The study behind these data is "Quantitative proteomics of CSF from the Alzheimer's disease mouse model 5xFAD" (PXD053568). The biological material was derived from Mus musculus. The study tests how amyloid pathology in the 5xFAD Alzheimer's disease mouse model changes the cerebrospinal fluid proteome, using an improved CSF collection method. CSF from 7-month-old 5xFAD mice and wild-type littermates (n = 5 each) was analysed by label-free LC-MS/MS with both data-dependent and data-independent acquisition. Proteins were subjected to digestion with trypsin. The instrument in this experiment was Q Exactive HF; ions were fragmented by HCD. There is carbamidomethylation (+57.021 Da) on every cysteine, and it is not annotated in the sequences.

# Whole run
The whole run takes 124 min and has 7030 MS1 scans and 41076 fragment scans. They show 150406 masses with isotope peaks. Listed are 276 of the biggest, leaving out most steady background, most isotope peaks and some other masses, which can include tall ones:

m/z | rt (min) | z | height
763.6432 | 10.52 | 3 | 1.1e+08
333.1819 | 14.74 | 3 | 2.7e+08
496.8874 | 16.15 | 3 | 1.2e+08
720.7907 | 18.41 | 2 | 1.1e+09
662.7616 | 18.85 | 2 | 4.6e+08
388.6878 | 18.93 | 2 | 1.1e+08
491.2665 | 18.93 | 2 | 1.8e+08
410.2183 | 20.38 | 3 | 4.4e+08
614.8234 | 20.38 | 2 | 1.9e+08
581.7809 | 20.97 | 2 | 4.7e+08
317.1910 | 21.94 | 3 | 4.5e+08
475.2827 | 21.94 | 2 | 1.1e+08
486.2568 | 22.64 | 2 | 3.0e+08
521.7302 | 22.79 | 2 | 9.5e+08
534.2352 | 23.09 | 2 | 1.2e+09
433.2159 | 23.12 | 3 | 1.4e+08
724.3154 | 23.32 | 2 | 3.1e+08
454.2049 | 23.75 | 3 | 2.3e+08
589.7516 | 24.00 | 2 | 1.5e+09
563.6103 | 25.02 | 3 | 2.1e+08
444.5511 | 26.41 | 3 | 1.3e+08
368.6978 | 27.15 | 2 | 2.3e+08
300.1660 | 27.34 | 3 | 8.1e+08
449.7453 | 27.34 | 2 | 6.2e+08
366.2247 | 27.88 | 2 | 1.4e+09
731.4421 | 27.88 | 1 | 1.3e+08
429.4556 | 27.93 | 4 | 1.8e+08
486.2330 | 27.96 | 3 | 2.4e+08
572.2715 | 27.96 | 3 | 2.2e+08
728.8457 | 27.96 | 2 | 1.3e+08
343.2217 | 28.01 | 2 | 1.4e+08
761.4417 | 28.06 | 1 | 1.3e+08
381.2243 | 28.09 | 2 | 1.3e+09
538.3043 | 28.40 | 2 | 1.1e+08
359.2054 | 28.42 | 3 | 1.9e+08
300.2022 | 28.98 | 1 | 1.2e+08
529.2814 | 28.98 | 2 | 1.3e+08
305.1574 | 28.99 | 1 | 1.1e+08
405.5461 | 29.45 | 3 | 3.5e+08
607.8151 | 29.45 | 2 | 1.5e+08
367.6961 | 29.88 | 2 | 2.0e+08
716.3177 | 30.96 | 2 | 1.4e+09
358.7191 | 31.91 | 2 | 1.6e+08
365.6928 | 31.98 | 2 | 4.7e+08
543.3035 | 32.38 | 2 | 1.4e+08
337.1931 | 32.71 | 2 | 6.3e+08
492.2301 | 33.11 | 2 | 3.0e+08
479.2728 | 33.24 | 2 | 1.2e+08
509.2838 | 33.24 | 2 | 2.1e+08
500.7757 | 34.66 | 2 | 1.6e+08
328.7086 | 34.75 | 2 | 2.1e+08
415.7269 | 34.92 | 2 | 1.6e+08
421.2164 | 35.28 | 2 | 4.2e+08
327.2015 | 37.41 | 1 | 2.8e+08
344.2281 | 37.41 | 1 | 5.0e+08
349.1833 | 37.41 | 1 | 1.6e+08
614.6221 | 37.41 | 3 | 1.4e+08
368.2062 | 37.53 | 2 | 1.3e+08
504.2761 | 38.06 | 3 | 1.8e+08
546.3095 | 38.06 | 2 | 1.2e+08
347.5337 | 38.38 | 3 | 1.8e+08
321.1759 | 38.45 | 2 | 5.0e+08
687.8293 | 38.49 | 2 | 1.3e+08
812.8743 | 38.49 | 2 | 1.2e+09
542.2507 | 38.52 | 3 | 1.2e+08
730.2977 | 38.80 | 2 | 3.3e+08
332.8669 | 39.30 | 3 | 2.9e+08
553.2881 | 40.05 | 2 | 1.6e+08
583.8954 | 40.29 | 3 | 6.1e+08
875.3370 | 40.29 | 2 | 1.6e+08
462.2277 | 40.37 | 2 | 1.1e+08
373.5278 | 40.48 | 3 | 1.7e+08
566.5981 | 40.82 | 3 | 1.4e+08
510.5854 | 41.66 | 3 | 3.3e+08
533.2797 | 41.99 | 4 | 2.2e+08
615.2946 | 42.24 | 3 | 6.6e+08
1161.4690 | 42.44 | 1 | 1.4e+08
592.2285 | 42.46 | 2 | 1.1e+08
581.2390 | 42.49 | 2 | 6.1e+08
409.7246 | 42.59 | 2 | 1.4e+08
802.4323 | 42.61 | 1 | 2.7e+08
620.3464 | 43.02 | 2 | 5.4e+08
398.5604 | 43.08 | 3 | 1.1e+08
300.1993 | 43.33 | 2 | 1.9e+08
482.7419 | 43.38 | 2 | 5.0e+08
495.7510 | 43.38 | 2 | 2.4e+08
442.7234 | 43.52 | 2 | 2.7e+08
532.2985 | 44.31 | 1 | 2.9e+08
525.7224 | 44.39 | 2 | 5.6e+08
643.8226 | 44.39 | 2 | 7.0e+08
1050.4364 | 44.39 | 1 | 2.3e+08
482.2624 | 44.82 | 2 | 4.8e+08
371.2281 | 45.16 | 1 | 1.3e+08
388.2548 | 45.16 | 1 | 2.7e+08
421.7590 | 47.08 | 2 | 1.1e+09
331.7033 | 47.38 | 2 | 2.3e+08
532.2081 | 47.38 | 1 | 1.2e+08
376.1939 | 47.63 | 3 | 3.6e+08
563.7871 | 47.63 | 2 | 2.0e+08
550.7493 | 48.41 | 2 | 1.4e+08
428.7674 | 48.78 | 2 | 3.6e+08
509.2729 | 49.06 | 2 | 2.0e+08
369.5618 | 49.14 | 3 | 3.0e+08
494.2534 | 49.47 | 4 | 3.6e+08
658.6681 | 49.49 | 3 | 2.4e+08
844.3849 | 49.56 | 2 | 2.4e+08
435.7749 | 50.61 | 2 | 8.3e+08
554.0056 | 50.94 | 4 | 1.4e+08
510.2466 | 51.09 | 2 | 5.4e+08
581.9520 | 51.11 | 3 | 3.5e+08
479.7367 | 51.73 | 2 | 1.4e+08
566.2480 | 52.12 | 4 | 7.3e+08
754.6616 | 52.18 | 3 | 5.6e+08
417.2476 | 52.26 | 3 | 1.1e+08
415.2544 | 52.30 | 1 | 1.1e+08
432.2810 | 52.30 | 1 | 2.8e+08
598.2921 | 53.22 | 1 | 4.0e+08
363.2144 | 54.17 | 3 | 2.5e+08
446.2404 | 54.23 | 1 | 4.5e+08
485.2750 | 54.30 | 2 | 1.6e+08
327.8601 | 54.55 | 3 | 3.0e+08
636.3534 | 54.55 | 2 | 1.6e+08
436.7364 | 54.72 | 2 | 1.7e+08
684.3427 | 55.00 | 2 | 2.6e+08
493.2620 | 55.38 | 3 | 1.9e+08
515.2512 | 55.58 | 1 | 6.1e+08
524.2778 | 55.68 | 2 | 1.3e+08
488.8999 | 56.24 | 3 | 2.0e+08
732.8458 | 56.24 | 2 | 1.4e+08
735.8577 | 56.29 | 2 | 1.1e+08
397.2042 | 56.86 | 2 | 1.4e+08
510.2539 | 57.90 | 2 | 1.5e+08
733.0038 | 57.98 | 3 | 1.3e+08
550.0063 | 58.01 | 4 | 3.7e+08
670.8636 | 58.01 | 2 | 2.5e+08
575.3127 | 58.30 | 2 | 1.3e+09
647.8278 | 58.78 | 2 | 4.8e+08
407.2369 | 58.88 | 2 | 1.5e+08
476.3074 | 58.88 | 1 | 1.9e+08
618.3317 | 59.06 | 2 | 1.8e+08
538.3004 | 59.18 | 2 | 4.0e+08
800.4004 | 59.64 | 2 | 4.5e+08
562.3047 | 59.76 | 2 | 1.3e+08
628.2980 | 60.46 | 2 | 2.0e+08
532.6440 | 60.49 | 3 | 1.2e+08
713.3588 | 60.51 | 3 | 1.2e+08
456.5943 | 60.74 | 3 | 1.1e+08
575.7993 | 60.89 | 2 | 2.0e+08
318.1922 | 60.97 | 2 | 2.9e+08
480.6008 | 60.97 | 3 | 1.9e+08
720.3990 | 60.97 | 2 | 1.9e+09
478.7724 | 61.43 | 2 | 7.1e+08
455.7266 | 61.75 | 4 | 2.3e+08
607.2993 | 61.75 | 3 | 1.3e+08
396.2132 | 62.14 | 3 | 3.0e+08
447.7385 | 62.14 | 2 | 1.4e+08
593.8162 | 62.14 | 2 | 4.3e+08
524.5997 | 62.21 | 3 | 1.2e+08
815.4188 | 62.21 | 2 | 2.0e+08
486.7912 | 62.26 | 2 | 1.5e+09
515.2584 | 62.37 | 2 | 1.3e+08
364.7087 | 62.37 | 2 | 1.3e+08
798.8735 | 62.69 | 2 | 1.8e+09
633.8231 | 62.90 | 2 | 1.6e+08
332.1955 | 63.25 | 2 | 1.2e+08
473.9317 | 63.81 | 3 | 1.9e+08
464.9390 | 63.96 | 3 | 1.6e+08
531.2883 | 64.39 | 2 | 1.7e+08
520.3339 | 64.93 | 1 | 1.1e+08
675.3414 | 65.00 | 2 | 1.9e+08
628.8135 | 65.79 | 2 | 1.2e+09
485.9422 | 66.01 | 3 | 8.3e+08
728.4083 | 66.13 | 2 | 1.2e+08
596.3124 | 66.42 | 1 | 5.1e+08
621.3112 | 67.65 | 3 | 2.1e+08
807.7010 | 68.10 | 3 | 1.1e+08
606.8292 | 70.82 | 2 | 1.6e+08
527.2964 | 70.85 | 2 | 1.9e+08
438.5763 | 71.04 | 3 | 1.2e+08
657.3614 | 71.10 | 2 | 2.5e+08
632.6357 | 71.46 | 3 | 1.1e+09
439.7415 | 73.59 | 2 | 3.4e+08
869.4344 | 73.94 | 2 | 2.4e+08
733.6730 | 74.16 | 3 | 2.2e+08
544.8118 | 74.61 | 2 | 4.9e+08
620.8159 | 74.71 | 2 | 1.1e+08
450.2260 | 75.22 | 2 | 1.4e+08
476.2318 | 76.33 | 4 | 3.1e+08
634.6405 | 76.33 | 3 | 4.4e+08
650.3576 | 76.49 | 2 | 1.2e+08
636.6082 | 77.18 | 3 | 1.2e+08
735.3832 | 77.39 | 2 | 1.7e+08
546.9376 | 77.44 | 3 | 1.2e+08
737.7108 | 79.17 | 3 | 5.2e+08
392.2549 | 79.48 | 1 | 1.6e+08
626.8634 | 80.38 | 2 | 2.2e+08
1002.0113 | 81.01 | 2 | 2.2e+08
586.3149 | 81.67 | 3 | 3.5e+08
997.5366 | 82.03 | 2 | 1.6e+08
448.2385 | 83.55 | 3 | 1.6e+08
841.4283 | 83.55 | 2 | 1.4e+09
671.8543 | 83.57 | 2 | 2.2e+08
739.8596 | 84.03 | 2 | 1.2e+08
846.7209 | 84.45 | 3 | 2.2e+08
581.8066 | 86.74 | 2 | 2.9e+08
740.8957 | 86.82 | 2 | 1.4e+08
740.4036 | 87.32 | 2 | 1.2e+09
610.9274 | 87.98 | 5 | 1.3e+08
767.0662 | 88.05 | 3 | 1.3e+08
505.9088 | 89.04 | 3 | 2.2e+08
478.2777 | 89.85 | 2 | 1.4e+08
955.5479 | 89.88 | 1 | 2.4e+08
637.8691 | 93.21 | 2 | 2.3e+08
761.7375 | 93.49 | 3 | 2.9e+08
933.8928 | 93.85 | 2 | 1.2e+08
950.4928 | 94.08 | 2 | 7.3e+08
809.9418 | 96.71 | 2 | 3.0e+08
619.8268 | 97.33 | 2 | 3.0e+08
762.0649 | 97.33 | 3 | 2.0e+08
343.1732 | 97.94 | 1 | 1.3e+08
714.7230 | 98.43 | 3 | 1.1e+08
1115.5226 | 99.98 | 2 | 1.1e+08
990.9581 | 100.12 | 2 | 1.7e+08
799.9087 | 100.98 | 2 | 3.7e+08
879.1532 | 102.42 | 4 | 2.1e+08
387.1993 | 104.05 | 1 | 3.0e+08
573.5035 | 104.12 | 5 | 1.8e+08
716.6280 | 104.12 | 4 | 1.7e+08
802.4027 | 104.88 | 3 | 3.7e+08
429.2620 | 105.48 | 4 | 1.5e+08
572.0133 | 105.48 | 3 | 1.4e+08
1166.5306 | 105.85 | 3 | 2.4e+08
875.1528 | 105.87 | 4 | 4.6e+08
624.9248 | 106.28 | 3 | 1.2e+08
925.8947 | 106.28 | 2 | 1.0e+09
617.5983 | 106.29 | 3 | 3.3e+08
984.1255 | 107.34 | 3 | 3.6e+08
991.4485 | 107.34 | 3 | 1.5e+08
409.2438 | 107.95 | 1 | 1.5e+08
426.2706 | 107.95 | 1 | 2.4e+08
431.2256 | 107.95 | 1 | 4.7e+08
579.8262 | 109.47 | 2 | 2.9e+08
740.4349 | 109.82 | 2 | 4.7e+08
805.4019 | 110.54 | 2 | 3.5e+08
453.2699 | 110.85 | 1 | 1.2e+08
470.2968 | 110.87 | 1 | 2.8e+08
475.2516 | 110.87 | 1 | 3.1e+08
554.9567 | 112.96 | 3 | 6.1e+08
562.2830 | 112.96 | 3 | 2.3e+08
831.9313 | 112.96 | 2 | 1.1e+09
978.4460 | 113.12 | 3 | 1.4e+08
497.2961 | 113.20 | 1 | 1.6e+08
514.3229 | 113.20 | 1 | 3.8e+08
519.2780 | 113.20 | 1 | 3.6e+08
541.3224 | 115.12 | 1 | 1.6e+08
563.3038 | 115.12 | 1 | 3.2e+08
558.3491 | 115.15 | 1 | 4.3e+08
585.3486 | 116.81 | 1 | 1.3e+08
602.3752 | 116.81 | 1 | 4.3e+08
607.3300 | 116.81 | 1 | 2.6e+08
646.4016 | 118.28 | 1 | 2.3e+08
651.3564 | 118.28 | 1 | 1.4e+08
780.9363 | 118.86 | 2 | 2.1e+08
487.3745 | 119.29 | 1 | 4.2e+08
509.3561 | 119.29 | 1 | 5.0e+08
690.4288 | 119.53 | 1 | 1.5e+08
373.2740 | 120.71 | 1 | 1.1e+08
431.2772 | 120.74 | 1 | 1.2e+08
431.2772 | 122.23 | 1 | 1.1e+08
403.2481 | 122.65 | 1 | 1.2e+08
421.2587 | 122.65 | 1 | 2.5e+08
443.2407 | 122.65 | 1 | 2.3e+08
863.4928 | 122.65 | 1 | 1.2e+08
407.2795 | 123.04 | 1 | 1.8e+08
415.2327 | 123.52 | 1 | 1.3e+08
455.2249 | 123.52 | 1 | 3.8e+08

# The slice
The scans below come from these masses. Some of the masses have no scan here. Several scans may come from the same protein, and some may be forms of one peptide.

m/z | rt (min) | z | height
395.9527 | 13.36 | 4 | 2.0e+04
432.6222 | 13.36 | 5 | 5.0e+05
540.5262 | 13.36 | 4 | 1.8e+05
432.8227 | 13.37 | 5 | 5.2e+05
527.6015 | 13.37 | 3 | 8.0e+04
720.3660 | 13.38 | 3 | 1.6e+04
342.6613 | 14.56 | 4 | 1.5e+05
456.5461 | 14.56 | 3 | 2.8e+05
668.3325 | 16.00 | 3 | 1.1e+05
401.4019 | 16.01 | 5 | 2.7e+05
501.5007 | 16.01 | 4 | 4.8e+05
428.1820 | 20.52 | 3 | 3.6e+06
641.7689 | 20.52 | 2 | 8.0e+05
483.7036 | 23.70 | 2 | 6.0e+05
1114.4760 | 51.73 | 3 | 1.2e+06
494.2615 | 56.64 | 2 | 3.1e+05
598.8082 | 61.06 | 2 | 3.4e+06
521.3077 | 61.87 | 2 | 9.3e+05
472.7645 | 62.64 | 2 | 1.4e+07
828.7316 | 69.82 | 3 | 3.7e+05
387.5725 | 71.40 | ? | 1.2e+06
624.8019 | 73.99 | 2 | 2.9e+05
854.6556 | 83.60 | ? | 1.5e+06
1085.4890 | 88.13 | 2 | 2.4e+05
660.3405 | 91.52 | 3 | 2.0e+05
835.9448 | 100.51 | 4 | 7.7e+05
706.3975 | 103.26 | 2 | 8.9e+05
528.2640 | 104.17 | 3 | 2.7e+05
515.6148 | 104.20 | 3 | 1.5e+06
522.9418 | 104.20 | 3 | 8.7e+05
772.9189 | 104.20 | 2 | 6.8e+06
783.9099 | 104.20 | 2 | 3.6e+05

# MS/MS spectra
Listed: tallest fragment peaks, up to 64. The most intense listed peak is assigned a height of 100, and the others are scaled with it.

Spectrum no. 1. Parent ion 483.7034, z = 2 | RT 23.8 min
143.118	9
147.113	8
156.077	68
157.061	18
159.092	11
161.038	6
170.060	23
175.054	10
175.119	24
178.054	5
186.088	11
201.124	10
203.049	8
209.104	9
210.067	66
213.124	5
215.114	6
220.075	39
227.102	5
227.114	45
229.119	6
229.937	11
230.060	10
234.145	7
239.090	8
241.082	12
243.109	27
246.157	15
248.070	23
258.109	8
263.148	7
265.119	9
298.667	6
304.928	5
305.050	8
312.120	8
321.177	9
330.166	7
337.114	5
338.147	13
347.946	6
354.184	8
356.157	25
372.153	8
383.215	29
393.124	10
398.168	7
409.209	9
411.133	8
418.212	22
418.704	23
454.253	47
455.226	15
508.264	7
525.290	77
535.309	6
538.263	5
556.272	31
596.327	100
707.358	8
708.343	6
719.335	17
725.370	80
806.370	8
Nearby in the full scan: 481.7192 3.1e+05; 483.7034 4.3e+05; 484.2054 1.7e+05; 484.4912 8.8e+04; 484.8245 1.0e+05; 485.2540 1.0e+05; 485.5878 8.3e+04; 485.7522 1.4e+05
Rank 1: CSYTVEAH
Reliability: firm, 99%
Identified fragments: y1 at 156.077 | y2-H2O at 209.104 | a2 at 220.075 | y2 at 227.114 | b2-H2O at 230.060 | b2 at 248.070 | internal-TVE at 330.166 | y3-H2O at 338.147 | y3 at 356.157 | b3-H2O at 393.124 | b3 at 411.133 | y4 at 455.226 | y5-H2O at 538.263 | y5 at 556.272 | y6 at 719.335 | y7 at 806.370

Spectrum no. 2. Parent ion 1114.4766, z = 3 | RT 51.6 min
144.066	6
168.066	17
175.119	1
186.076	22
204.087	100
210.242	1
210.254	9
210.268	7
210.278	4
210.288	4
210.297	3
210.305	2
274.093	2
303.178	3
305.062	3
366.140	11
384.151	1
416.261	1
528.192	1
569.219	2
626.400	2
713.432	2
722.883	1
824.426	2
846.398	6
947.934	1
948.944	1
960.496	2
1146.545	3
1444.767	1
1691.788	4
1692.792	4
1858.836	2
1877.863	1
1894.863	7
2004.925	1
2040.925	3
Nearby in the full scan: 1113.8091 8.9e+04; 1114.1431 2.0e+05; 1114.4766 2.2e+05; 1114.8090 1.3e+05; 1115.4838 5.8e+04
Rank 1: N(HexNAc5Hex3Fuc1)GTCLGESCSPLIQR isolated at M+2
Reliability: good, 90%
Identified fragments: ox HexNAc fragment at 144.066 | ox HexNAc-2H2O at 168.066 | y1 at 175.119 | ox HexNAc-H2O at 186.076 | ox HexNAc at 204.087 | y2 at 303.178 | ox HexHexNAc at 366.140 | y3 at 416.261 | ox Hex2HexNAc at 528.192 | y5 at 626.400 | y6 at 713.432 | Y0 2+ at 846.398 | Y1 2+ at 947.934 | y8 at 960.496 | Y0 at 1691.788 | Y0 M+1 at 1692.792 | Y1 at 1894.863 | Y1+Fuc at 2040.925

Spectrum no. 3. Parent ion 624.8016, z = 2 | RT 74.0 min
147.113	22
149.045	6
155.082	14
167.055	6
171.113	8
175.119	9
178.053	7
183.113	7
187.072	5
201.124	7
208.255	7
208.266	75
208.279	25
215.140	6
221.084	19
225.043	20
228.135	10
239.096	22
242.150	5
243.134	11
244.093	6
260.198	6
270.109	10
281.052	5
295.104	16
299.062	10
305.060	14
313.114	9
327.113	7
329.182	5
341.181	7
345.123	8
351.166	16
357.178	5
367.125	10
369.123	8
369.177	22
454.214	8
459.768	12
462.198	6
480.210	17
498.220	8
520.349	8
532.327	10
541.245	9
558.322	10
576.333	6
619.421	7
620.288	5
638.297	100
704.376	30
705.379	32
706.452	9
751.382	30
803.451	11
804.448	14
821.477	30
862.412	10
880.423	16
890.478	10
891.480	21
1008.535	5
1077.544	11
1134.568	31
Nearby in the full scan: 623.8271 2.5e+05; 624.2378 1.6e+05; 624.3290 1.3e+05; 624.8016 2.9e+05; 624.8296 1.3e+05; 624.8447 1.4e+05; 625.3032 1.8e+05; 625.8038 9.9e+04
Rank 1: D(-h2o)GTIEIPSCFK
Reliability: fair, 65%
Next best: DGT(-h2o)IEIPSCFK (speculative, 25%)
Positional isomers that this scan does not fully resolve.
Identified fragments (best match): y1 at 147.113 | internal-PSC-H2O at 327.113 | a4 at 341.181 | internal-PSC at 345.123 | b4-H2O at 351.166 | b4 at 369.177 | y3 at 454.214 | b5-H2O at 480.210 | b5 at 498.220 | y4 at 541.245 | y5-H2O at 620.288 | y5 at 638.297 | y6 at 751.382 | y7-H2O at 862.412 | y7 at 880.423

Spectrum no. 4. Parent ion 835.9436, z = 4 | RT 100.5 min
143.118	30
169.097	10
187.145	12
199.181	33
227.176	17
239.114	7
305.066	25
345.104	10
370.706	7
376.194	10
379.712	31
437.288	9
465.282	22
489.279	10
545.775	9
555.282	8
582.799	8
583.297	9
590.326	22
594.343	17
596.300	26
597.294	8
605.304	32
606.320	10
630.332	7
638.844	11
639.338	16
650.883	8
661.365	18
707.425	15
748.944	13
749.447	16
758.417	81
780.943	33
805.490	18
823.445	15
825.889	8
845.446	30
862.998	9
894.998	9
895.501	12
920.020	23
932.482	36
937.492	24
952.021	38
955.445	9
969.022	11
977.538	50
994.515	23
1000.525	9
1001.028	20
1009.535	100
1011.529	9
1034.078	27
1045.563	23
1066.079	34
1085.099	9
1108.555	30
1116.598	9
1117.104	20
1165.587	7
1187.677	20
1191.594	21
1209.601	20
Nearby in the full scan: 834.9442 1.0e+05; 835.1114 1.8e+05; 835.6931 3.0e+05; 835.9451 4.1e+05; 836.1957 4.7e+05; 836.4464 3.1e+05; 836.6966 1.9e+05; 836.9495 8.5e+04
Rank 1: unassigned

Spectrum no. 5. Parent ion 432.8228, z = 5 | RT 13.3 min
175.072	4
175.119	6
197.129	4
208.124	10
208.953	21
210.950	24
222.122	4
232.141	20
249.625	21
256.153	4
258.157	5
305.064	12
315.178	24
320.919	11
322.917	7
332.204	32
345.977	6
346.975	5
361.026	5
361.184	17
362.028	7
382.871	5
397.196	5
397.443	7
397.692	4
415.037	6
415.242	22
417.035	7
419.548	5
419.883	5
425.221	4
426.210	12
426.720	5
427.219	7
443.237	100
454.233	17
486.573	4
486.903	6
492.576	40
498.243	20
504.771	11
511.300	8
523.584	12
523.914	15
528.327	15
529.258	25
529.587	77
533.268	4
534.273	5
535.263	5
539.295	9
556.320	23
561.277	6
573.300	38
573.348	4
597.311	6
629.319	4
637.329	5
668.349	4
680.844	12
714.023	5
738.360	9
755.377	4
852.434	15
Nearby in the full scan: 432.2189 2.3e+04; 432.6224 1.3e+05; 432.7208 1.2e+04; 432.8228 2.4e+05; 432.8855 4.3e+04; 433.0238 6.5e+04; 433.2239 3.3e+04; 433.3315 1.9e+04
Rank 1: RTGQLQDSQHRPSAVHEGR isolated at M+1
Reliability: firm, 99%
Identified fragments: y1 at 175.119 | b4 2+ at 222.122 | y2 at 232.141 | y4 2+ at 249.625 | b2 at 258.157 | b3 at 315.178 | y3 at 361.184 | a4 at 415.242 | y11 3+ at 425.221 | b4-NH3 at 426.210 | y8 2+ at 426.720 | y8 2+ M+1 at 427.219 | b4 at 443.237 | y12 3+ at 454.233 | y13 3+ at 492.576 | y4 at 498.243 | y9 2+ at 504.771 | a5 at 528.327 | y14 3+ at 535.263 | b5-NH3 at 539.295 | b5 at 556.320 | y10 2+ at 573.300 | y5 at 597.311 | y11 2+ at 637.329 | y6 at 668.349 | y12 2+ at 680.844 | y13 2+ at 738.360 | y7 at 755.377 | y8 at 852.434

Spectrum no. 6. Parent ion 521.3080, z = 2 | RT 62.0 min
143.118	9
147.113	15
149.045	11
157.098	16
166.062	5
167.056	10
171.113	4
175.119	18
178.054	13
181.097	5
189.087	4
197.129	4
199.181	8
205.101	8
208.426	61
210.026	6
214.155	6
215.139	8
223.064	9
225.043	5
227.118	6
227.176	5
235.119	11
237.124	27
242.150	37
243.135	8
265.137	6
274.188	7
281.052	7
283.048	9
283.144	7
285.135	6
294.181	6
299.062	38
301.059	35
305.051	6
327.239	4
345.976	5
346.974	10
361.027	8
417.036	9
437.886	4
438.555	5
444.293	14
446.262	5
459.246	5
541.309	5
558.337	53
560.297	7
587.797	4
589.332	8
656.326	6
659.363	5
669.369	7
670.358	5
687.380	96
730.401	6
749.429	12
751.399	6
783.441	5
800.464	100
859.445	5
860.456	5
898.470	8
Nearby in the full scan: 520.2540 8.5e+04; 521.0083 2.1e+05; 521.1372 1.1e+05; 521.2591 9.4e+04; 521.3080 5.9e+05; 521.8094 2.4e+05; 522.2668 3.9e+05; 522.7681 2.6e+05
Rank 1: AGILENGIVR
Reliability: firm, 99%
Identified fragments: internal-GI-CO at 143.118 | internal-GI at 171.113 | y1 at 175.119 | internal-IL-CO at 199.181 | a3 at 214.155 | internal-LE-CO at 215.139 | internal-IL at 227.176 | b3 at 242.150 | internal-LE at 243.135 | y2 at 274.188 | y4 at 444.293 | y5-NH3 at 541.309 | y5 at 558.337 | y6-H2O at 669.369 | y6-NH3 at 670.358 | y6 at 687.380 | b8-NH3 at 751.399 | y7-NH3 at 783.441 | y7 at 800.464

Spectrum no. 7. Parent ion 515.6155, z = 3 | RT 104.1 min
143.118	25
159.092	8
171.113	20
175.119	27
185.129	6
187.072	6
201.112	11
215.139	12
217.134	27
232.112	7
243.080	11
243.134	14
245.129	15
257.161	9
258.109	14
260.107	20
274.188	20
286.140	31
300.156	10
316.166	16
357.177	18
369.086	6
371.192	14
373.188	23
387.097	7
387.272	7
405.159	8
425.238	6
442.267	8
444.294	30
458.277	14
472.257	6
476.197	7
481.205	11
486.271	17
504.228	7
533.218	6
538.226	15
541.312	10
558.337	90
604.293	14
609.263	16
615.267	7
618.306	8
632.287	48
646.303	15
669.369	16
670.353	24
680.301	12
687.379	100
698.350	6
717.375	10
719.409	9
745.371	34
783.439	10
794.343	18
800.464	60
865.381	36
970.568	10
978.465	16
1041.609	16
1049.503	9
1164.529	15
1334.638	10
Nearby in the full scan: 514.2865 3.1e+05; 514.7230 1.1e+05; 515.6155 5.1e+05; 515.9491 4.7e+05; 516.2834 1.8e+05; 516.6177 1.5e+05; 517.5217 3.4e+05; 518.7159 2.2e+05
Relative to scan 6, the neutral mass is about 503.22 Da heavier. Shared peaks include that scan's y1, y2, y4, y5, y6 and y7. Shifted by that mass: scan 6's b3 to 745.371 (b7 here).
Rank 1: VCPFAGILENGIVR
Reliability: firm, 99%
Identified fragments: internal-GI-CO at 143.118 | internal-GI at 171.113 | y1 at 175.119 | internal-LE-CO at 215.139 | internal-PF-CO at 217.134 | a2 at 232.112 | internal-LE at 243.134 | internal-PF at 245.129 | y2-NH3 at 257.161 | b2 at 260.107 | y2 at 274.188 | internal-PFA at 316.166 | internal-LEN at 357.177 | internal-PFAG at 373.188 | y3 at 387.272 | internal-CPF at 405.159 | y4 at 444.294 | internal-CPFA at 476.197 | internal-PFAGI at 486.271 | b4 at 504.228 | y5-NH3 at 541.312 | y5 at 558.337 | a6 at 604.293 | b6 at 632.287 | y6-H2O at 669.369 | y6-NH3 at 670.353 | y6 at 687.379 | a7 at 717.375 | b7 at 745.371 | y7-NH3 at 783.439 | y7 at 800.464 | y9 at 970.568 | y10 at 1041.609

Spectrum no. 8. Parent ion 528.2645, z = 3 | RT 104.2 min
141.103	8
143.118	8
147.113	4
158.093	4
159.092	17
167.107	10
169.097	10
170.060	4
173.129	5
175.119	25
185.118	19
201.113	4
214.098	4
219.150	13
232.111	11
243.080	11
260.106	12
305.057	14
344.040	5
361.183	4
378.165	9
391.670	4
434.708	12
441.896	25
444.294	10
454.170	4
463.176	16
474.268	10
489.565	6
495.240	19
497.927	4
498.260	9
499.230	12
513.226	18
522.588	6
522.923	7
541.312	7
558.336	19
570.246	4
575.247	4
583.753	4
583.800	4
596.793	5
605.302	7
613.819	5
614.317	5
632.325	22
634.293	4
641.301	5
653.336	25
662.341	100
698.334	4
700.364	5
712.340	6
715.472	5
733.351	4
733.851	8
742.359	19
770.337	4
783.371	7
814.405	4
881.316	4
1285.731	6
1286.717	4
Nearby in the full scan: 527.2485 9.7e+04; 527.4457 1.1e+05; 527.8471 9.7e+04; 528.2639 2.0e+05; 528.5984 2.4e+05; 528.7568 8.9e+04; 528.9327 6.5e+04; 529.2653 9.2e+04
Rank 1: VCPFAGILENGIVR with a calcium ion in place of two protons (+37.947 Da) (unlocalised)
Reliability: tentative, 40%
Identified fragments: y1-NH3 at 158.093 | y1 at 175.119 | a2 at 232.111 | b2 at 260.106 | y12 3+ at 441.896 | y4 at 444.294 | y13 3+ at 495.240 | prec-NH3 3+ at 522.588 | prec-NH3 3+ M+1 at 522.923 | y5-NH3 at 541.312 | y5 at 558.336 | y11-NH3 2+ at 605.302 | y11 2+ at 613.819 | y11 2+ M+1 at 614.317 | y12-H2O 2+ at 653.336 | y12 2+ at 662.341 | y13-H2O 2+ at 733.351 | y13 2+ at 742.359

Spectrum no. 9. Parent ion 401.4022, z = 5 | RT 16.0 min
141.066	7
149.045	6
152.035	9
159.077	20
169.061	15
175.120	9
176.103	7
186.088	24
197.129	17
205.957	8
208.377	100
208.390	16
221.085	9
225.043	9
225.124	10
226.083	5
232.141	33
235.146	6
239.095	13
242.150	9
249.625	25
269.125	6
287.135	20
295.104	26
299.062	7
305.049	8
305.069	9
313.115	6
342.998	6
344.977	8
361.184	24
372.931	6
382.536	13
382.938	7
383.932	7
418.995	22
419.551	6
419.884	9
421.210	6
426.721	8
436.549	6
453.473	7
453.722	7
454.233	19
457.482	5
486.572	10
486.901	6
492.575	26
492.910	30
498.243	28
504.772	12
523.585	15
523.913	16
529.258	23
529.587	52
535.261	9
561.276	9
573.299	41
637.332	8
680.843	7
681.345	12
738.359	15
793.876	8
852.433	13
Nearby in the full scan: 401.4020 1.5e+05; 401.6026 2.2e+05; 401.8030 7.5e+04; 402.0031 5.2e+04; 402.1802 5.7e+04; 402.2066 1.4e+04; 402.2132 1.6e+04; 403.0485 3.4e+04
Rank 1: TGQLQDSQHRPSAVHEGR
Reliability: firm, 99%
Identified fragments: b2-H2O at 141.066 | b2 at 159.077 | y1 at 175.120 | y2 at 232.141 | y4 2+ at 249.625 | b3-H2O at 269.125 | b3 at 287.135 | y3 at 361.184 | y10 3+ at 382.536 | y8 2+ at 426.721 | y12 3+ at 454.233 | y13 3+ at 492.575 | y13 3+ M+1 at 492.910 | y4 at 498.243 | y9 2+ at 504.772 | y14 3+ at 535.261 | y10 2+ at 573.299 | y11 2+ at 637.332 | y12 2+ at 680.843 | y13 2+ at 738.359 | y14-NH3 2+ at 793.876 | y8 at 852.433

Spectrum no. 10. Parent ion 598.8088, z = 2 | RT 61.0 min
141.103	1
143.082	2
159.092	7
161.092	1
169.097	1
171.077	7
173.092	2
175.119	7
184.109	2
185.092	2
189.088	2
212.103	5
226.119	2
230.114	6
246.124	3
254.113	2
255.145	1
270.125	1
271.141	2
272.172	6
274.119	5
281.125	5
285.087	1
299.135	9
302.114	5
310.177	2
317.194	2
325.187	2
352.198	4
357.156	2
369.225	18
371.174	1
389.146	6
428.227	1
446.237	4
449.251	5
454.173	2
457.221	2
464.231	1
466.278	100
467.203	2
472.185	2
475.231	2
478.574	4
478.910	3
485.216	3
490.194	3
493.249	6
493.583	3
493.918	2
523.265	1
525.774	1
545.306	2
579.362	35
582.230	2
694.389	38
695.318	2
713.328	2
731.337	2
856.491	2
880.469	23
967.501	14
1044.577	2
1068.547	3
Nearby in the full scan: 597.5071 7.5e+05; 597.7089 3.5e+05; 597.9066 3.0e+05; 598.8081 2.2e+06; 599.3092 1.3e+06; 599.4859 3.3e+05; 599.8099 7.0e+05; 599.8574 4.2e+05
Rank 1: GATSWDLPPPR
Reliability: firm, 99%
Identified fragments: imm(W) at 159.092 | internal-TS-CO at 161.092 | internal-TS-H2O at 171.077 | internal-AT at 173.092 | y1 at 175.119 | internal-TS at 189.088 | b3-H2O at 212.103 | b3 at 230.114 | internal-SW-CO at 246.124 | y2-NH3 at 255.145 | y2 at 272.172 | internal-SW at 274.119 | b4-H2O at 299.135 | internal-WD at 302.114 | y3-NH3 at 352.198 | y3 at 369.225 | internal-SWD at 389.146 | y4-NH3 at 449.251 | y4 at 466.278 | b5-H2O at 485.216 | internal-TSWD at 490.194 | y9-H2O 2+ at 525.774 | y5 at 579.362 | y6 at 694.389 | b7-H2O at 713.328 | b7 at 731.337 | y7 at 880.469 | y8 at 967.501 | y9 at 1068.547

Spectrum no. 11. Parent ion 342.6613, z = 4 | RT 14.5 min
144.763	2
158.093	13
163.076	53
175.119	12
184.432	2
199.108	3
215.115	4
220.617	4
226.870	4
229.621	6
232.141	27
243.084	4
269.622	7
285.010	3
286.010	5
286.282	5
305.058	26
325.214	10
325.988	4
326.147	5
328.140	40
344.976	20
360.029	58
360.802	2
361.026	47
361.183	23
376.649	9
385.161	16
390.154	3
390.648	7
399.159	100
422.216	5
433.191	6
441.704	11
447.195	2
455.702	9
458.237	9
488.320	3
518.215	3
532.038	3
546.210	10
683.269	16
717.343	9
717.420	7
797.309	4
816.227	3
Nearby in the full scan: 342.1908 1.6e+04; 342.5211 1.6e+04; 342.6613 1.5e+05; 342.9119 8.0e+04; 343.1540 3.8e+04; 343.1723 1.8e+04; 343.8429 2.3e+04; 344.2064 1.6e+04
Rank 1: DRNCHNLPEGR
Reliability: firm, 99%
Identified fragments: y1-NH3 at 158.093 | y1 at 175.119 | y2-NH3 at 215.115 | y4-H2O 2+ at 220.617 | y4 2+ at 229.621 | y2 at 232.141 | y3 at 361.183 | b6-H2O 2+ at 390.154 | b6-NH3 2+ at 390.648 | b6 2+ at 399.159 | b7 2+ at 455.702 | y4 at 458.237 | a4 at 518.215 | b4 at 546.210 | b5 at 683.269 | b6 at 797.309

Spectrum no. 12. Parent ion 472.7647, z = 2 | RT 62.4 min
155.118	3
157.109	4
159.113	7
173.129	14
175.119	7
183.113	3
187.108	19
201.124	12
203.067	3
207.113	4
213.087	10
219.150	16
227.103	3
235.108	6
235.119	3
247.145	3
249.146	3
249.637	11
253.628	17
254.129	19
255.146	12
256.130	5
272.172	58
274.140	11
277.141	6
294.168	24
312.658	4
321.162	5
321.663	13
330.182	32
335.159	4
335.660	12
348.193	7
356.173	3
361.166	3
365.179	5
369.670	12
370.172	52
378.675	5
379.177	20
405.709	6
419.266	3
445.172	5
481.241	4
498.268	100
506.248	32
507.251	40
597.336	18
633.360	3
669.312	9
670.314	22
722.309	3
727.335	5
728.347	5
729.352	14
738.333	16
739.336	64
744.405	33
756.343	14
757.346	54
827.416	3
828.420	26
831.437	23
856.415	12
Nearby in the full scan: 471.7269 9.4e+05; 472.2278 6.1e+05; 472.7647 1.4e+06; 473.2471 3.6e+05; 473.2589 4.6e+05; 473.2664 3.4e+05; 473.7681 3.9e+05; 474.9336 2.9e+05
Rank 1: LSFVPEPR
Reliability: firm, 99%
Identified fragments: y1-H2O at 157.109 | a2 at 173.129 | y1 at 175.119 | b2-H2O at 183.113 | b2 at 201.124 | y4 2+ at 249.637 | y2-NH3 at 255.146 | y2 at 272.172 | b3-H2O at 330.182 | b3 at 348.193 | y4-NH3 at 481.241 | y4 at 498.268 | y5 at 597.336 | y6 at 744.405 | y7 at 831.437

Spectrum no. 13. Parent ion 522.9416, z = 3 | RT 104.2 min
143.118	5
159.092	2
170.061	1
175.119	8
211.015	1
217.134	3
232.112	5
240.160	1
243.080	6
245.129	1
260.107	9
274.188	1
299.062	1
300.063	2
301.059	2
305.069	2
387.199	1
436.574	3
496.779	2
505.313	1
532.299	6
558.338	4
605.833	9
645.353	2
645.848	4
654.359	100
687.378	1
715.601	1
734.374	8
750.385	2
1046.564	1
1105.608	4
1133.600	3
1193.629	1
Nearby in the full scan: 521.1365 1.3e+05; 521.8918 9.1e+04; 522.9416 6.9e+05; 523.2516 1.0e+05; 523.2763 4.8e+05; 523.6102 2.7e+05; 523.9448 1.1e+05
Against scan 7, the neutral mass is about 21.98 Da heavier. The peaks in common include that scan's b2, y1, y2 and y5.
Rank 1: VCPFAGILENGIVR + a sodium ion in place of a proton (+21.982 Da) (site open)
Reliability: good, 90%
Identified fragments: y1 at 175.119 | internal-PF-CO at 217.134 | a2 at 232.112 | internal-PF at 245.129 | b2 at 260.107 | y2 at 274.188 | y12 3+ at 436.574 | y9 2+ at 496.779 | y10 2+ at 532.299 | y5 at 558.338 | y11 2+ at 605.833 | y12-H2O 2+ at 645.353 | y12-NH3 2+ at 645.848 | y12 2+ at 654.359 | y13 2+ at 734.374 | y10-NH3 at 1046.564 | y11-NH3 at 1193.629

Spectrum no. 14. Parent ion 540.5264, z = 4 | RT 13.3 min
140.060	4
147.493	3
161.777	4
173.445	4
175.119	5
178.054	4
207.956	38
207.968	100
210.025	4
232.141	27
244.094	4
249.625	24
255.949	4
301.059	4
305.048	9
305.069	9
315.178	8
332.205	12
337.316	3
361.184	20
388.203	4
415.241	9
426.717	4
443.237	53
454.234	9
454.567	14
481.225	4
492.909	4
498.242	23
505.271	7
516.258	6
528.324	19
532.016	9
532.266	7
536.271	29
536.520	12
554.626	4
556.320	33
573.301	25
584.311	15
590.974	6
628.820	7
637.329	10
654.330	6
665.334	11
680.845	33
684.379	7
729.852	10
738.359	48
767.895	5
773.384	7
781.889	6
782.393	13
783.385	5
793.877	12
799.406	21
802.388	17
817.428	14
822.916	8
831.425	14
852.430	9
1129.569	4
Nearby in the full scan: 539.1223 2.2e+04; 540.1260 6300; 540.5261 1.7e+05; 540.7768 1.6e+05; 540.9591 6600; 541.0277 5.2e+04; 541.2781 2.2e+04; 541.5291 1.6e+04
Compared with scan 9, the neutral mass is about 156.10 Da heavier. Shared peaks include that scan's y4 2+, y8, y8 2+, y10 2+, y11 2+, y12 2+, y12 3+ and y13 2+. Shifted by that mass: that scan's b2 to 315.178 (b3 here), b3 to 443.237 (b4 here).
Rank 1: RTGQLQDSQHRPSAVHEGR
Reliability: firm, 99%
Identified fragments: y1 at 175.119 | y2 at 232.141 | internal-QD at 244.094 | y4 2+ at 249.625 | b3 at 315.178 | y3 at 361.184 | a4 at 415.241 | y8 2+ at 426.717 | b4 at 443.237 | y12 3+ at 454.234 | y12 3+ M+1 at 454.567 | y4 at 498.242 | a5 at 528.324 | prec-NH3 4+ at 536.271 | prec-NH3 4+ M+1 at 536.520 | b15 3+ at 554.626 | b5 at 556.320 | y10 2+ at 573.301 | y11-NH3 2+ at 628.820 | y11 2+ at 637.329 | b11 2+ at 654.330 | y12 2+ at 680.845 | b6 at 684.379 | y13-NH3 2+ at 729.852 | y13 2+ at 738.359 | b14-NH3 2+ at 773.384 | b14 2+ at 781.889 | y14-NH3 2+ at 793.877 | b7 at 799.406 | y14 2+ at 802.388 | b15-NH3 2+ at 822.916 | b15 2+ at 831.425 | y8 at 852.430

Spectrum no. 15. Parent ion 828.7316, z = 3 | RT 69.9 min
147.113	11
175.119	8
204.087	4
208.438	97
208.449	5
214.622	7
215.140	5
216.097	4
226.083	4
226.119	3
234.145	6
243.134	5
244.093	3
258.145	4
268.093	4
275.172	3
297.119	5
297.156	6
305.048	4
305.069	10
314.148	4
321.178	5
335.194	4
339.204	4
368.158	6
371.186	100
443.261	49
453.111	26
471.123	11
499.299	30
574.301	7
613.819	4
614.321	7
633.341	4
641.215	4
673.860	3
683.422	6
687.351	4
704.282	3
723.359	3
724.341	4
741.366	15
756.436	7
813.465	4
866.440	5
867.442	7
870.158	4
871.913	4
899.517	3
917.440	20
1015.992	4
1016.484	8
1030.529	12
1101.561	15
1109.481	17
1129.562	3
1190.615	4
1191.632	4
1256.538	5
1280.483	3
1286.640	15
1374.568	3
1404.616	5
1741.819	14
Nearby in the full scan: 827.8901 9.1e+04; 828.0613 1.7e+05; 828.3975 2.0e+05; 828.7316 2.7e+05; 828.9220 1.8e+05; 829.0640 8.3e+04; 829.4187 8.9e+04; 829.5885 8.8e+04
Rank 1: RRDPTDPQLFFPTSEGGEMSSK isolated at M+2
Reliability: good, 90%
Identified fragments: y1 at 147.113 | b3 2+ at 214.622 | internal-EGG-H2O at 226.083 | y2 at 234.145 | internal-EGG at 244.093 | y3 at 321.178 | internal-PQL at 339.204 | b6 2+ at 371.186 | b10 2+ at 613.819 | b10 2+ M+1 at 614.321 | internal-PQLFF at 633.341 | b11 2+ at 687.351 | b6-H2O at 723.359 | b6-NH3 at 724.341 | b6 at 741.366 | b18 2+ at 1015.992 | b18 2+ M+1 at 1016.484 | y11 at 1109.481 | y12 at 1256.538 | y16 at 1741.819

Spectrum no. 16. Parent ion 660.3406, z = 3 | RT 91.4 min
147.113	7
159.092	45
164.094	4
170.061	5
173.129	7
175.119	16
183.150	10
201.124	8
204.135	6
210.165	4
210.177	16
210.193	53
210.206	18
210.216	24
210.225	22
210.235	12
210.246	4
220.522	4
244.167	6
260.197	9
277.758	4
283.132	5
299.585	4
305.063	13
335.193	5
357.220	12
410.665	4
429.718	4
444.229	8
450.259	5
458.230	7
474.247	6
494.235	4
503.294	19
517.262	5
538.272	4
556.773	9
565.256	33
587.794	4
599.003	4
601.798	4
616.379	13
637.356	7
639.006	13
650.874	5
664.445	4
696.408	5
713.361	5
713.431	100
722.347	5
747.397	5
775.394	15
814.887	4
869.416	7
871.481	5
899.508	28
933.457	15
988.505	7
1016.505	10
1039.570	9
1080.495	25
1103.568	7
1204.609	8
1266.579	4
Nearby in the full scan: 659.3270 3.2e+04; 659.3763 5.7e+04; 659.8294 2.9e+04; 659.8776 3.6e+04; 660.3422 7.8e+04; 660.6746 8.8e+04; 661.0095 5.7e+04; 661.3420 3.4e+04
Rank 1: RFTCPLTGM(ox)WPINTLR
Reliability: firm, 99%
Identified fragments: imm(W) at 159.092 | y1 at 175.119 | b4 2+ at 283.132 | y6 2+ at 357.220 | b7-H2O 2+ at 429.718 | y7 2+ at 450.259 | b8-H2O 2+ at 458.230 | y4 at 503.294 | b4 at 565.256 | y5 at 616.379 | prec-CH4SO 3+ at 639.006 | y6-NH3 at 696.408 | y6 at 713.431 | a6 at 747.397 | b6 at 775.394 | y7 at 899.508 | b8 at 933.457 | b9-CH4SO at 1016.505 | y9-CH4SO at 1039.570 | b9 at 1080.495 | y9 at 1103.568 | y10 at 1204.609 | b10 at 1266.579

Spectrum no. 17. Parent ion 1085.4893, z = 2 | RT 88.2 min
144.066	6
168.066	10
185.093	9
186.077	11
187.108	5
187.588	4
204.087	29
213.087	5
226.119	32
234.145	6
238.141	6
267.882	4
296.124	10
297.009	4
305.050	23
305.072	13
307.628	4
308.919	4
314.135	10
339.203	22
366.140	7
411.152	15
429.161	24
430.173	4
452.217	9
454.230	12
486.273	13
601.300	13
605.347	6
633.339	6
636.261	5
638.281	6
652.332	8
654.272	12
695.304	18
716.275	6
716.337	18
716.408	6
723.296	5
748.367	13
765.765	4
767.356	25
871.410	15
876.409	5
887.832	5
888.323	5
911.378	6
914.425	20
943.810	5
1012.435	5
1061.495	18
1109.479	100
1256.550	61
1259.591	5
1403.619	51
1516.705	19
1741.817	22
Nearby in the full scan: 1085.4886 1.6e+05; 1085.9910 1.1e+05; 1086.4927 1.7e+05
Rank 1: DPTDPQLFFPTSEGGEMSSK
Reliability: firm, 99%
Identified fragments: a2 at 185.093 | b2 at 213.087 | internal-PQ at 226.119 | y2 at 234.145 | b3-H2O at 296.124 | b3 at 314.135 | internal-PQL at 339.203 | b4-H2O at 411.152 | b4 at 429.161 | y4 at 452.217 | internal-DPQL at 454.230 | internal-PQLF at 486.273 | internal-PQLFF at 633.339 | b6-H2O at 636.261 | y6 at 638.281 | internal-PTDPQL at 652.332 | b6 at 654.272 | y7 at 695.304 | b7 at 767.356 | y16 2+ at 871.410 | y9 at 911.378 | b8 at 914.425 | y10 at 1012.435 | b9 at 1061.495 | y11 at 1109.479 | y12 at 1256.550 | b11 at 1259.591 | y13 at 1403.619 | y14 at 1516.705 | y16 at 1741.817

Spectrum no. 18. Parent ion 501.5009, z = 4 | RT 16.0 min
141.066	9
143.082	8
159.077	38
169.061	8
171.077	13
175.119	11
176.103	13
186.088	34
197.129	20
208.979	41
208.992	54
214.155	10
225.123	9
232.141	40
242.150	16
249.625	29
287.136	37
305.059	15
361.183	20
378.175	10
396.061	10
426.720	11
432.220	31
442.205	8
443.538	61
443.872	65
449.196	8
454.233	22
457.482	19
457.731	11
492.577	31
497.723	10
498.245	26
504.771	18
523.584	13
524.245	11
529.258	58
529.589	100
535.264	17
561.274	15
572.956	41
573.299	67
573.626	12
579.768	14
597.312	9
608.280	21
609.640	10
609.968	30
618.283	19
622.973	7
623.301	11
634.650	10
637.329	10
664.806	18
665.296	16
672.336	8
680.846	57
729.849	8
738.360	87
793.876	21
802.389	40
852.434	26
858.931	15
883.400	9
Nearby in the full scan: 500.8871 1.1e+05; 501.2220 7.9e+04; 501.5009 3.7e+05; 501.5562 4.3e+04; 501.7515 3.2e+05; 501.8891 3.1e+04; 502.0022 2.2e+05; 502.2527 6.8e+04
The same neutral mass as scan 9, in a different charge state and at about the same time. Shared peaks include that scan's y9 2+, y10 2+, y11 2+, y12 2+, y12 3+, y13 2+, y13 3+ and y14 3+.
Rank 1: TGQLQDSQHRPSAVHEGR
Reliability: firm, 99%
Identified fragments: b2-H2O at 141.066 | b2 at 159.077 | y1 at 175.119 | internal-GQ at 186.088 | internal-QL-CO at 214.155 | y2 at 232.141 | internal-QL at 242.150 | y4 2+ at 249.625 | b3 at 287.136 | y3 at 361.183 | y8 2+ at 426.720 | y12 3+ at 454.233 | y13 3+ at 492.577 | y4 at 498.245 | y9 2+ at 504.771 | y14 3+ at 535.264 | y15 3+ at 572.956 | y10 2+ at 573.299 | y5 at 597.312 | y17 3+ at 634.650 | y11 2+ at 637.329 | y12-NH3 2+ at 672.336 | y12 2+ at 680.846 | y13-NH3 2+ at 729.849 | y13 2+ at 738.360 | y14-NH3 2+ at 793.876 | y14 2+ at 802.389 | y8 at 852.434 | y15 2+ at 858.931

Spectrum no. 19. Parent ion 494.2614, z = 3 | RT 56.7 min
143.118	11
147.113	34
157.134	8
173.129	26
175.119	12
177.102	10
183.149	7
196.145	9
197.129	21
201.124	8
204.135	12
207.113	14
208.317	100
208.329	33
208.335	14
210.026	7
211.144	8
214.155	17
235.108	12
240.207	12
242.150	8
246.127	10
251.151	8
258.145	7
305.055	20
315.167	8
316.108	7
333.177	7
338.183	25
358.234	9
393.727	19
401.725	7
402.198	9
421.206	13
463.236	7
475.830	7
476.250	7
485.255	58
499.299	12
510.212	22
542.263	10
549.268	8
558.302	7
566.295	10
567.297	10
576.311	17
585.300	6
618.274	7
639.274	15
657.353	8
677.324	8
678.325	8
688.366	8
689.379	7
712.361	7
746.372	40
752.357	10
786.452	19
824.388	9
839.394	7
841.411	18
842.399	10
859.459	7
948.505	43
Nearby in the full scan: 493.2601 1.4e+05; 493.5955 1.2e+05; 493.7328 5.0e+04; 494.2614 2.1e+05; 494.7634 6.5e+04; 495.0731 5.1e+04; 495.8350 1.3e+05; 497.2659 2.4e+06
Rank 1: none found

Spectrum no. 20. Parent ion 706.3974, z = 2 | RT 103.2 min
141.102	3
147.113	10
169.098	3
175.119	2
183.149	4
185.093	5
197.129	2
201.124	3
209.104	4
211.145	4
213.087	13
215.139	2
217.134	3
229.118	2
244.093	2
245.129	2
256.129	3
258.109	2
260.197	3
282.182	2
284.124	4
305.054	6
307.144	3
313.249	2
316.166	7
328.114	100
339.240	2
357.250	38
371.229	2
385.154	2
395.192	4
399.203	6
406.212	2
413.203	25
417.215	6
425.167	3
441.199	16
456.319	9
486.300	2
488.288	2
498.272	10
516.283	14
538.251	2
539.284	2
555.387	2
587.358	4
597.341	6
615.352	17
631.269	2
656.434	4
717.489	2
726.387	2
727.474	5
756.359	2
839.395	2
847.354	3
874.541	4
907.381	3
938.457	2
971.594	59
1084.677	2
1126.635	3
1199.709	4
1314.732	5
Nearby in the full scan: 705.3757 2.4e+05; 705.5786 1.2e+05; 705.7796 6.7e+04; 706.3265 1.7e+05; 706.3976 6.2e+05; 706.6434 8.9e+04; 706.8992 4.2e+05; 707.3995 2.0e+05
Rank 1: PDDLPFATVVPLK
Reliability: firm, 99%
Identified fragments: y1 at 147.113 | internal-LP-CO at 183.149 | a2 at 185.093 | internal-VP at 197.129 | internal-TV at 201.124 | internal-LP at 211.145 | b2 at 213.087 | internal-PF-CO at 217.134 | internal-DL at 229.118 | internal-PF at 245.129 | y2 at 260.197 | internal-PFA at 316.166 | b3 at 328.114 | y3-H2O at 339.240 | y3 at 357.250 | internal-ATVV at 371.229 | a4 at 413.203 | internal-PFAT at 417.215 | b4 at 441.199 | y4 at 456.319 | y9 2+ at 486.300 | internal-PFATV at 516.283 | b5 at 538.251 | y5 at 555.387 | internal-PFATVV at 615.352 | y6 at 656.434 | y7 at 727.474 | b7 at 756.359 | b8-H2O at 839.395 | y8 at 874.541 | b9-H2O at 938.457 | y9 at 971.594 | y10 at 1084.677 | y11 at 1199.709 | y12 at 1314.732

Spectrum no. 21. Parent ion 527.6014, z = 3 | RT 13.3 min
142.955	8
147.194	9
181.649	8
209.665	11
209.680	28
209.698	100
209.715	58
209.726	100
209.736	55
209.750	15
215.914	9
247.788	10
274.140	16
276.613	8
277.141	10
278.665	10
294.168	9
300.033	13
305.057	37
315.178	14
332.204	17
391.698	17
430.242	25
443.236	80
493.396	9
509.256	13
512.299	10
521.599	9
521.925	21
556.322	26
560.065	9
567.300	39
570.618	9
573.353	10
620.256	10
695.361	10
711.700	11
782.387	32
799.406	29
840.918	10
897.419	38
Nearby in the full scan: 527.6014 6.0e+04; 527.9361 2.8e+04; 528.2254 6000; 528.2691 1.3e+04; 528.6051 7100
Compared with scan 14, the neutral mass is about 578.29 Da lighter. The two peak together, so the shorter may have broken off the longer in the ion source. Recurring here: scan 14's b3, b4, b5 and b7. Moved by the same mass, divided by the ion's charge: scan 14's y8 to 274.140 (y3 here), y12 2+ to 391.698 (y7 2+ here).
Rank 1: RTGQLQDSQHRPSA
Reliability: firm, 99%
Identified fragments: y3 at 274.140 | b5 2+ at 278.665 | b3 at 315.178 | y7 2+ at 391.698 | y4 at 430.242 | b4 at 443.236 | internal-SQHR at 509.256 | prec-H2O 3+ at 521.599 | prec-NH3 3+ at 521.925 | b5 at 556.322 | y5 at 567.300 | y6 at 695.361 | y7 at 782.387 | b7 at 799.406 | y8 at 897.419

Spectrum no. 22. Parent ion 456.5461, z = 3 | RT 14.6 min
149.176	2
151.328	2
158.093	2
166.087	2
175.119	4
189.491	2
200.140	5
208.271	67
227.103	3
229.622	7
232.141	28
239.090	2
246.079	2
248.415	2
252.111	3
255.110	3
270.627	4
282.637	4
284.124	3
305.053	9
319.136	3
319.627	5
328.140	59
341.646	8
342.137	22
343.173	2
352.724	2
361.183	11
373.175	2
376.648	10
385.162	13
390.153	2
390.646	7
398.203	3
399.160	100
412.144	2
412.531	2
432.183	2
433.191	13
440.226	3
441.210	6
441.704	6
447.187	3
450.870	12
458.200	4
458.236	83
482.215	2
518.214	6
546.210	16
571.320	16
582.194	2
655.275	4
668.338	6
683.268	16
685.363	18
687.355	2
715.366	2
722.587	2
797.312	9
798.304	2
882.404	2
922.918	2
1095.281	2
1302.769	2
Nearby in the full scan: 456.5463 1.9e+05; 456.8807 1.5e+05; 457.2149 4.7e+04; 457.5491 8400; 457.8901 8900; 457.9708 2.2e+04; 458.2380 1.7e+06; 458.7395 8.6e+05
The same neutral mass as scan 11, at another charge and at about the same time. Recurring here: that scan's b5, b6, b6 2+, y1, y2, y3, y4 and y4 2+.
Rank 1: DRNCHNLPEGR
Reliability: firm, 99%
Identified fragments: y1-NH3 at 158.093 | y1 at 175.119 | internal-PE at 227.103 | y4 2+ at 229.622 | y2 at 232.141 | internal-HN at 252.111 | b2-NH3 at 255.110 | internal-PEG at 284.124 | b5 2+ at 342.137 | y3-H2O at 343.173 | y3 at 361.183 | b6-H2O 2+ at 390.153 | b6-NH3 2+ at 390.646 | b6 2+ at 399.160 | y4-H2O at 440.226 | y4-NH3 at 441.210 | b7-NH3 2+ at 447.187 | prec-NH3 3+ at 450.870 | y4 at 458.236 | a4 at 518.214 | b4 at 546.210 | y5 at 571.320 | a5 at 655.275 | y6-NH3 at 668.338 | b5 at 683.268 | y6 at 685.363 | b6 at 797.312

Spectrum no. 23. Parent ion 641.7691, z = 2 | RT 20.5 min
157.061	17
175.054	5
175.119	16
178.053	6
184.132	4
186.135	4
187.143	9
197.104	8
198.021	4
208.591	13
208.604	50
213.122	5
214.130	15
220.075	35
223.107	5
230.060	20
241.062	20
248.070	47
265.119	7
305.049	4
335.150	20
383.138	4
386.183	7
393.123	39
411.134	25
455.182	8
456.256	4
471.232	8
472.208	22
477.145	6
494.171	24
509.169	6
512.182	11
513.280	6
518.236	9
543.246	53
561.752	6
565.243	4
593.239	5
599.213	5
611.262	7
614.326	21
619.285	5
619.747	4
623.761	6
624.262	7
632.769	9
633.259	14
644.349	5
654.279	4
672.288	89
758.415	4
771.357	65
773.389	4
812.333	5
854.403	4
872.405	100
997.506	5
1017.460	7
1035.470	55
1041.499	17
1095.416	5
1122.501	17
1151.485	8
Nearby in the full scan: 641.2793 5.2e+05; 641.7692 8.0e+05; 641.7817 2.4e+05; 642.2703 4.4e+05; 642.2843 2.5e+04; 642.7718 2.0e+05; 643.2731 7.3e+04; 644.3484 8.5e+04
Compared with scan 1, this peptide measures about 316.13 Da heavier. Shared peaks include that scan's b2 and b3. Shifted by that mass: that scan's y1 to 472.208 (y3 here), y2 to 543.246 (y4 here), y3 to 672.288 (y5 here), y4 to 771.357 (y6 here), y5 to 872.405 (y7 here).
Rank 1: CSYTVEAHCR
Reliability: firm, 99%
Identified fragments: y1 at 175.119 | a2 at 220.075 | b2-H2O at 230.060 | b2 at 248.070 | internal-YT at 265.119 | y2 at 335.150 | a3 at 383.138 | y6 2+ at 386.183 | b3-H2O at 393.123 | b3 at 411.134 | y3-NH3 at 455.182 | y3 at 472.208 | b4-H2O at 494.171 | b4 at 512.182 | y8 2+ at 518.236 | y4 at 543.246 | y9 2+ at 561.752 | b5-H2O at 593.239 | prec-H2O 2+ at 632.769 | prec-NH3 2+ at 633.259 | y5-H2O at 654.279 | y5 at 672.288 | y6 at 771.357 | y7 at 872.405 | y8-H2O at 1017.460 | y8 at 1035.470 | y9 at 1122.501

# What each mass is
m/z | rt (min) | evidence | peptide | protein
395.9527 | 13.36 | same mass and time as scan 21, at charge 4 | RTGQLQDSQHRPSA | Gpr37
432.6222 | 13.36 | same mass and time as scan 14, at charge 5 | RTGQLQDSQHRPSAVHEGR | Gpr37
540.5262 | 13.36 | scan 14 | RTGQLQDSQHRPSAVHEGR | Gpr37
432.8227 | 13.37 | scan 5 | RTGQLQDSQHRPSAVHEGR isolated at M+1 | Gpr37
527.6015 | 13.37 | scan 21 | RTGQLQDSQHRPSA | Gpr37
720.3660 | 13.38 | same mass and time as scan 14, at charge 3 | RTGQLQDSQHRPSAVHEGR | Gpr37
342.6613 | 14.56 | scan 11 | DRNCHNLPEGR | Scrg1
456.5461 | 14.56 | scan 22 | DRNCHNLPEGR | Scrg1
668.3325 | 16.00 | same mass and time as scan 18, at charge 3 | TGQLQDSQHRPSAVHEGR | Gpr37
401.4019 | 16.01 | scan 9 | TGQLQDSQHRPSAVHEGR | Gpr37
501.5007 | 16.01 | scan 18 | TGQLQDSQHRPSAVHEGR | Gpr37
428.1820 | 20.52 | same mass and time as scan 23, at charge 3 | CSYTVEAHCR | Apoh
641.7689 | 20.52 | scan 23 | CSYTVEAHCR | Apoh
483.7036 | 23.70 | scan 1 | CSYTVEAH | Apoh
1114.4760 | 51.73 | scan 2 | N(HexNAc5Hex3Fuc1)GTCLGESCSPLIQR isolated at M+2 | Gpr37
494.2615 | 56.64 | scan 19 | unknown | -
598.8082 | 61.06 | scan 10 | GATSWDLPPPR | Gpr37
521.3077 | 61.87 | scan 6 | AGILENGIVR | Apoh
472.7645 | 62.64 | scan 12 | LSFVPEPR | Gpr37
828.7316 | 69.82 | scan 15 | RRDPTDPQLFFPTSEGGEMSSK isolated at M+2 | Gpr37
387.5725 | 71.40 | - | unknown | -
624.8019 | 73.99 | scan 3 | D(-h2o)GTIEIPSCFK (site uncertain) | Apoh
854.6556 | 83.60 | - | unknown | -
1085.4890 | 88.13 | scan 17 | DPTDPQLFFPTSEGGEMSSK | Gpr37
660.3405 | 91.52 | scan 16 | RFTCPLTGM(ox)WPINTLR | Apoh
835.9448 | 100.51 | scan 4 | unknown | -
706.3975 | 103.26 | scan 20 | PDDLPFATVVPLK | Apoh
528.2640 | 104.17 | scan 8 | VCPFAGILENGIVR + a calcium ion in place of two protons (+37.947 Da) (site open) (only a guess) | Apoh, if the peptide is right
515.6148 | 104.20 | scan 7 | VCPFAGILENGIVR | Apoh
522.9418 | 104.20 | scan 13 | VCPFAGILENGIVR with a sodium ion in place of a proton (+21.982 Da); the site is not settled | Apoh
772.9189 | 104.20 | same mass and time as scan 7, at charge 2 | VCPFAGILENGIVR | Apoh
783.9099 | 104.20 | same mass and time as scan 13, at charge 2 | VCPFAGILENGIVR and a sodium ion in place of a proton (+21.982 Da), position not fixed by the fragments | Apoh

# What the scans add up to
- Scans 1, 3, 6, 7, 13, 16, 20 and 23: 7 peptides of Beta-2-glycoprotein 1 (Apoh, Q01339). These scans cover residues 26-38, 63-78, 83-96 and 307-327 of its 345 residues. Scan 8 may belong here too.
- Scans 2, 5, 9, 10, 12, 14, 15, 17, 18 and 21: 8 peptides of Prosaposin receptor GPR37 (Gpr37, Q9QY42). These scans cover residues 28-50, 81-91, 133-154 and 180-198 of its 600 residues.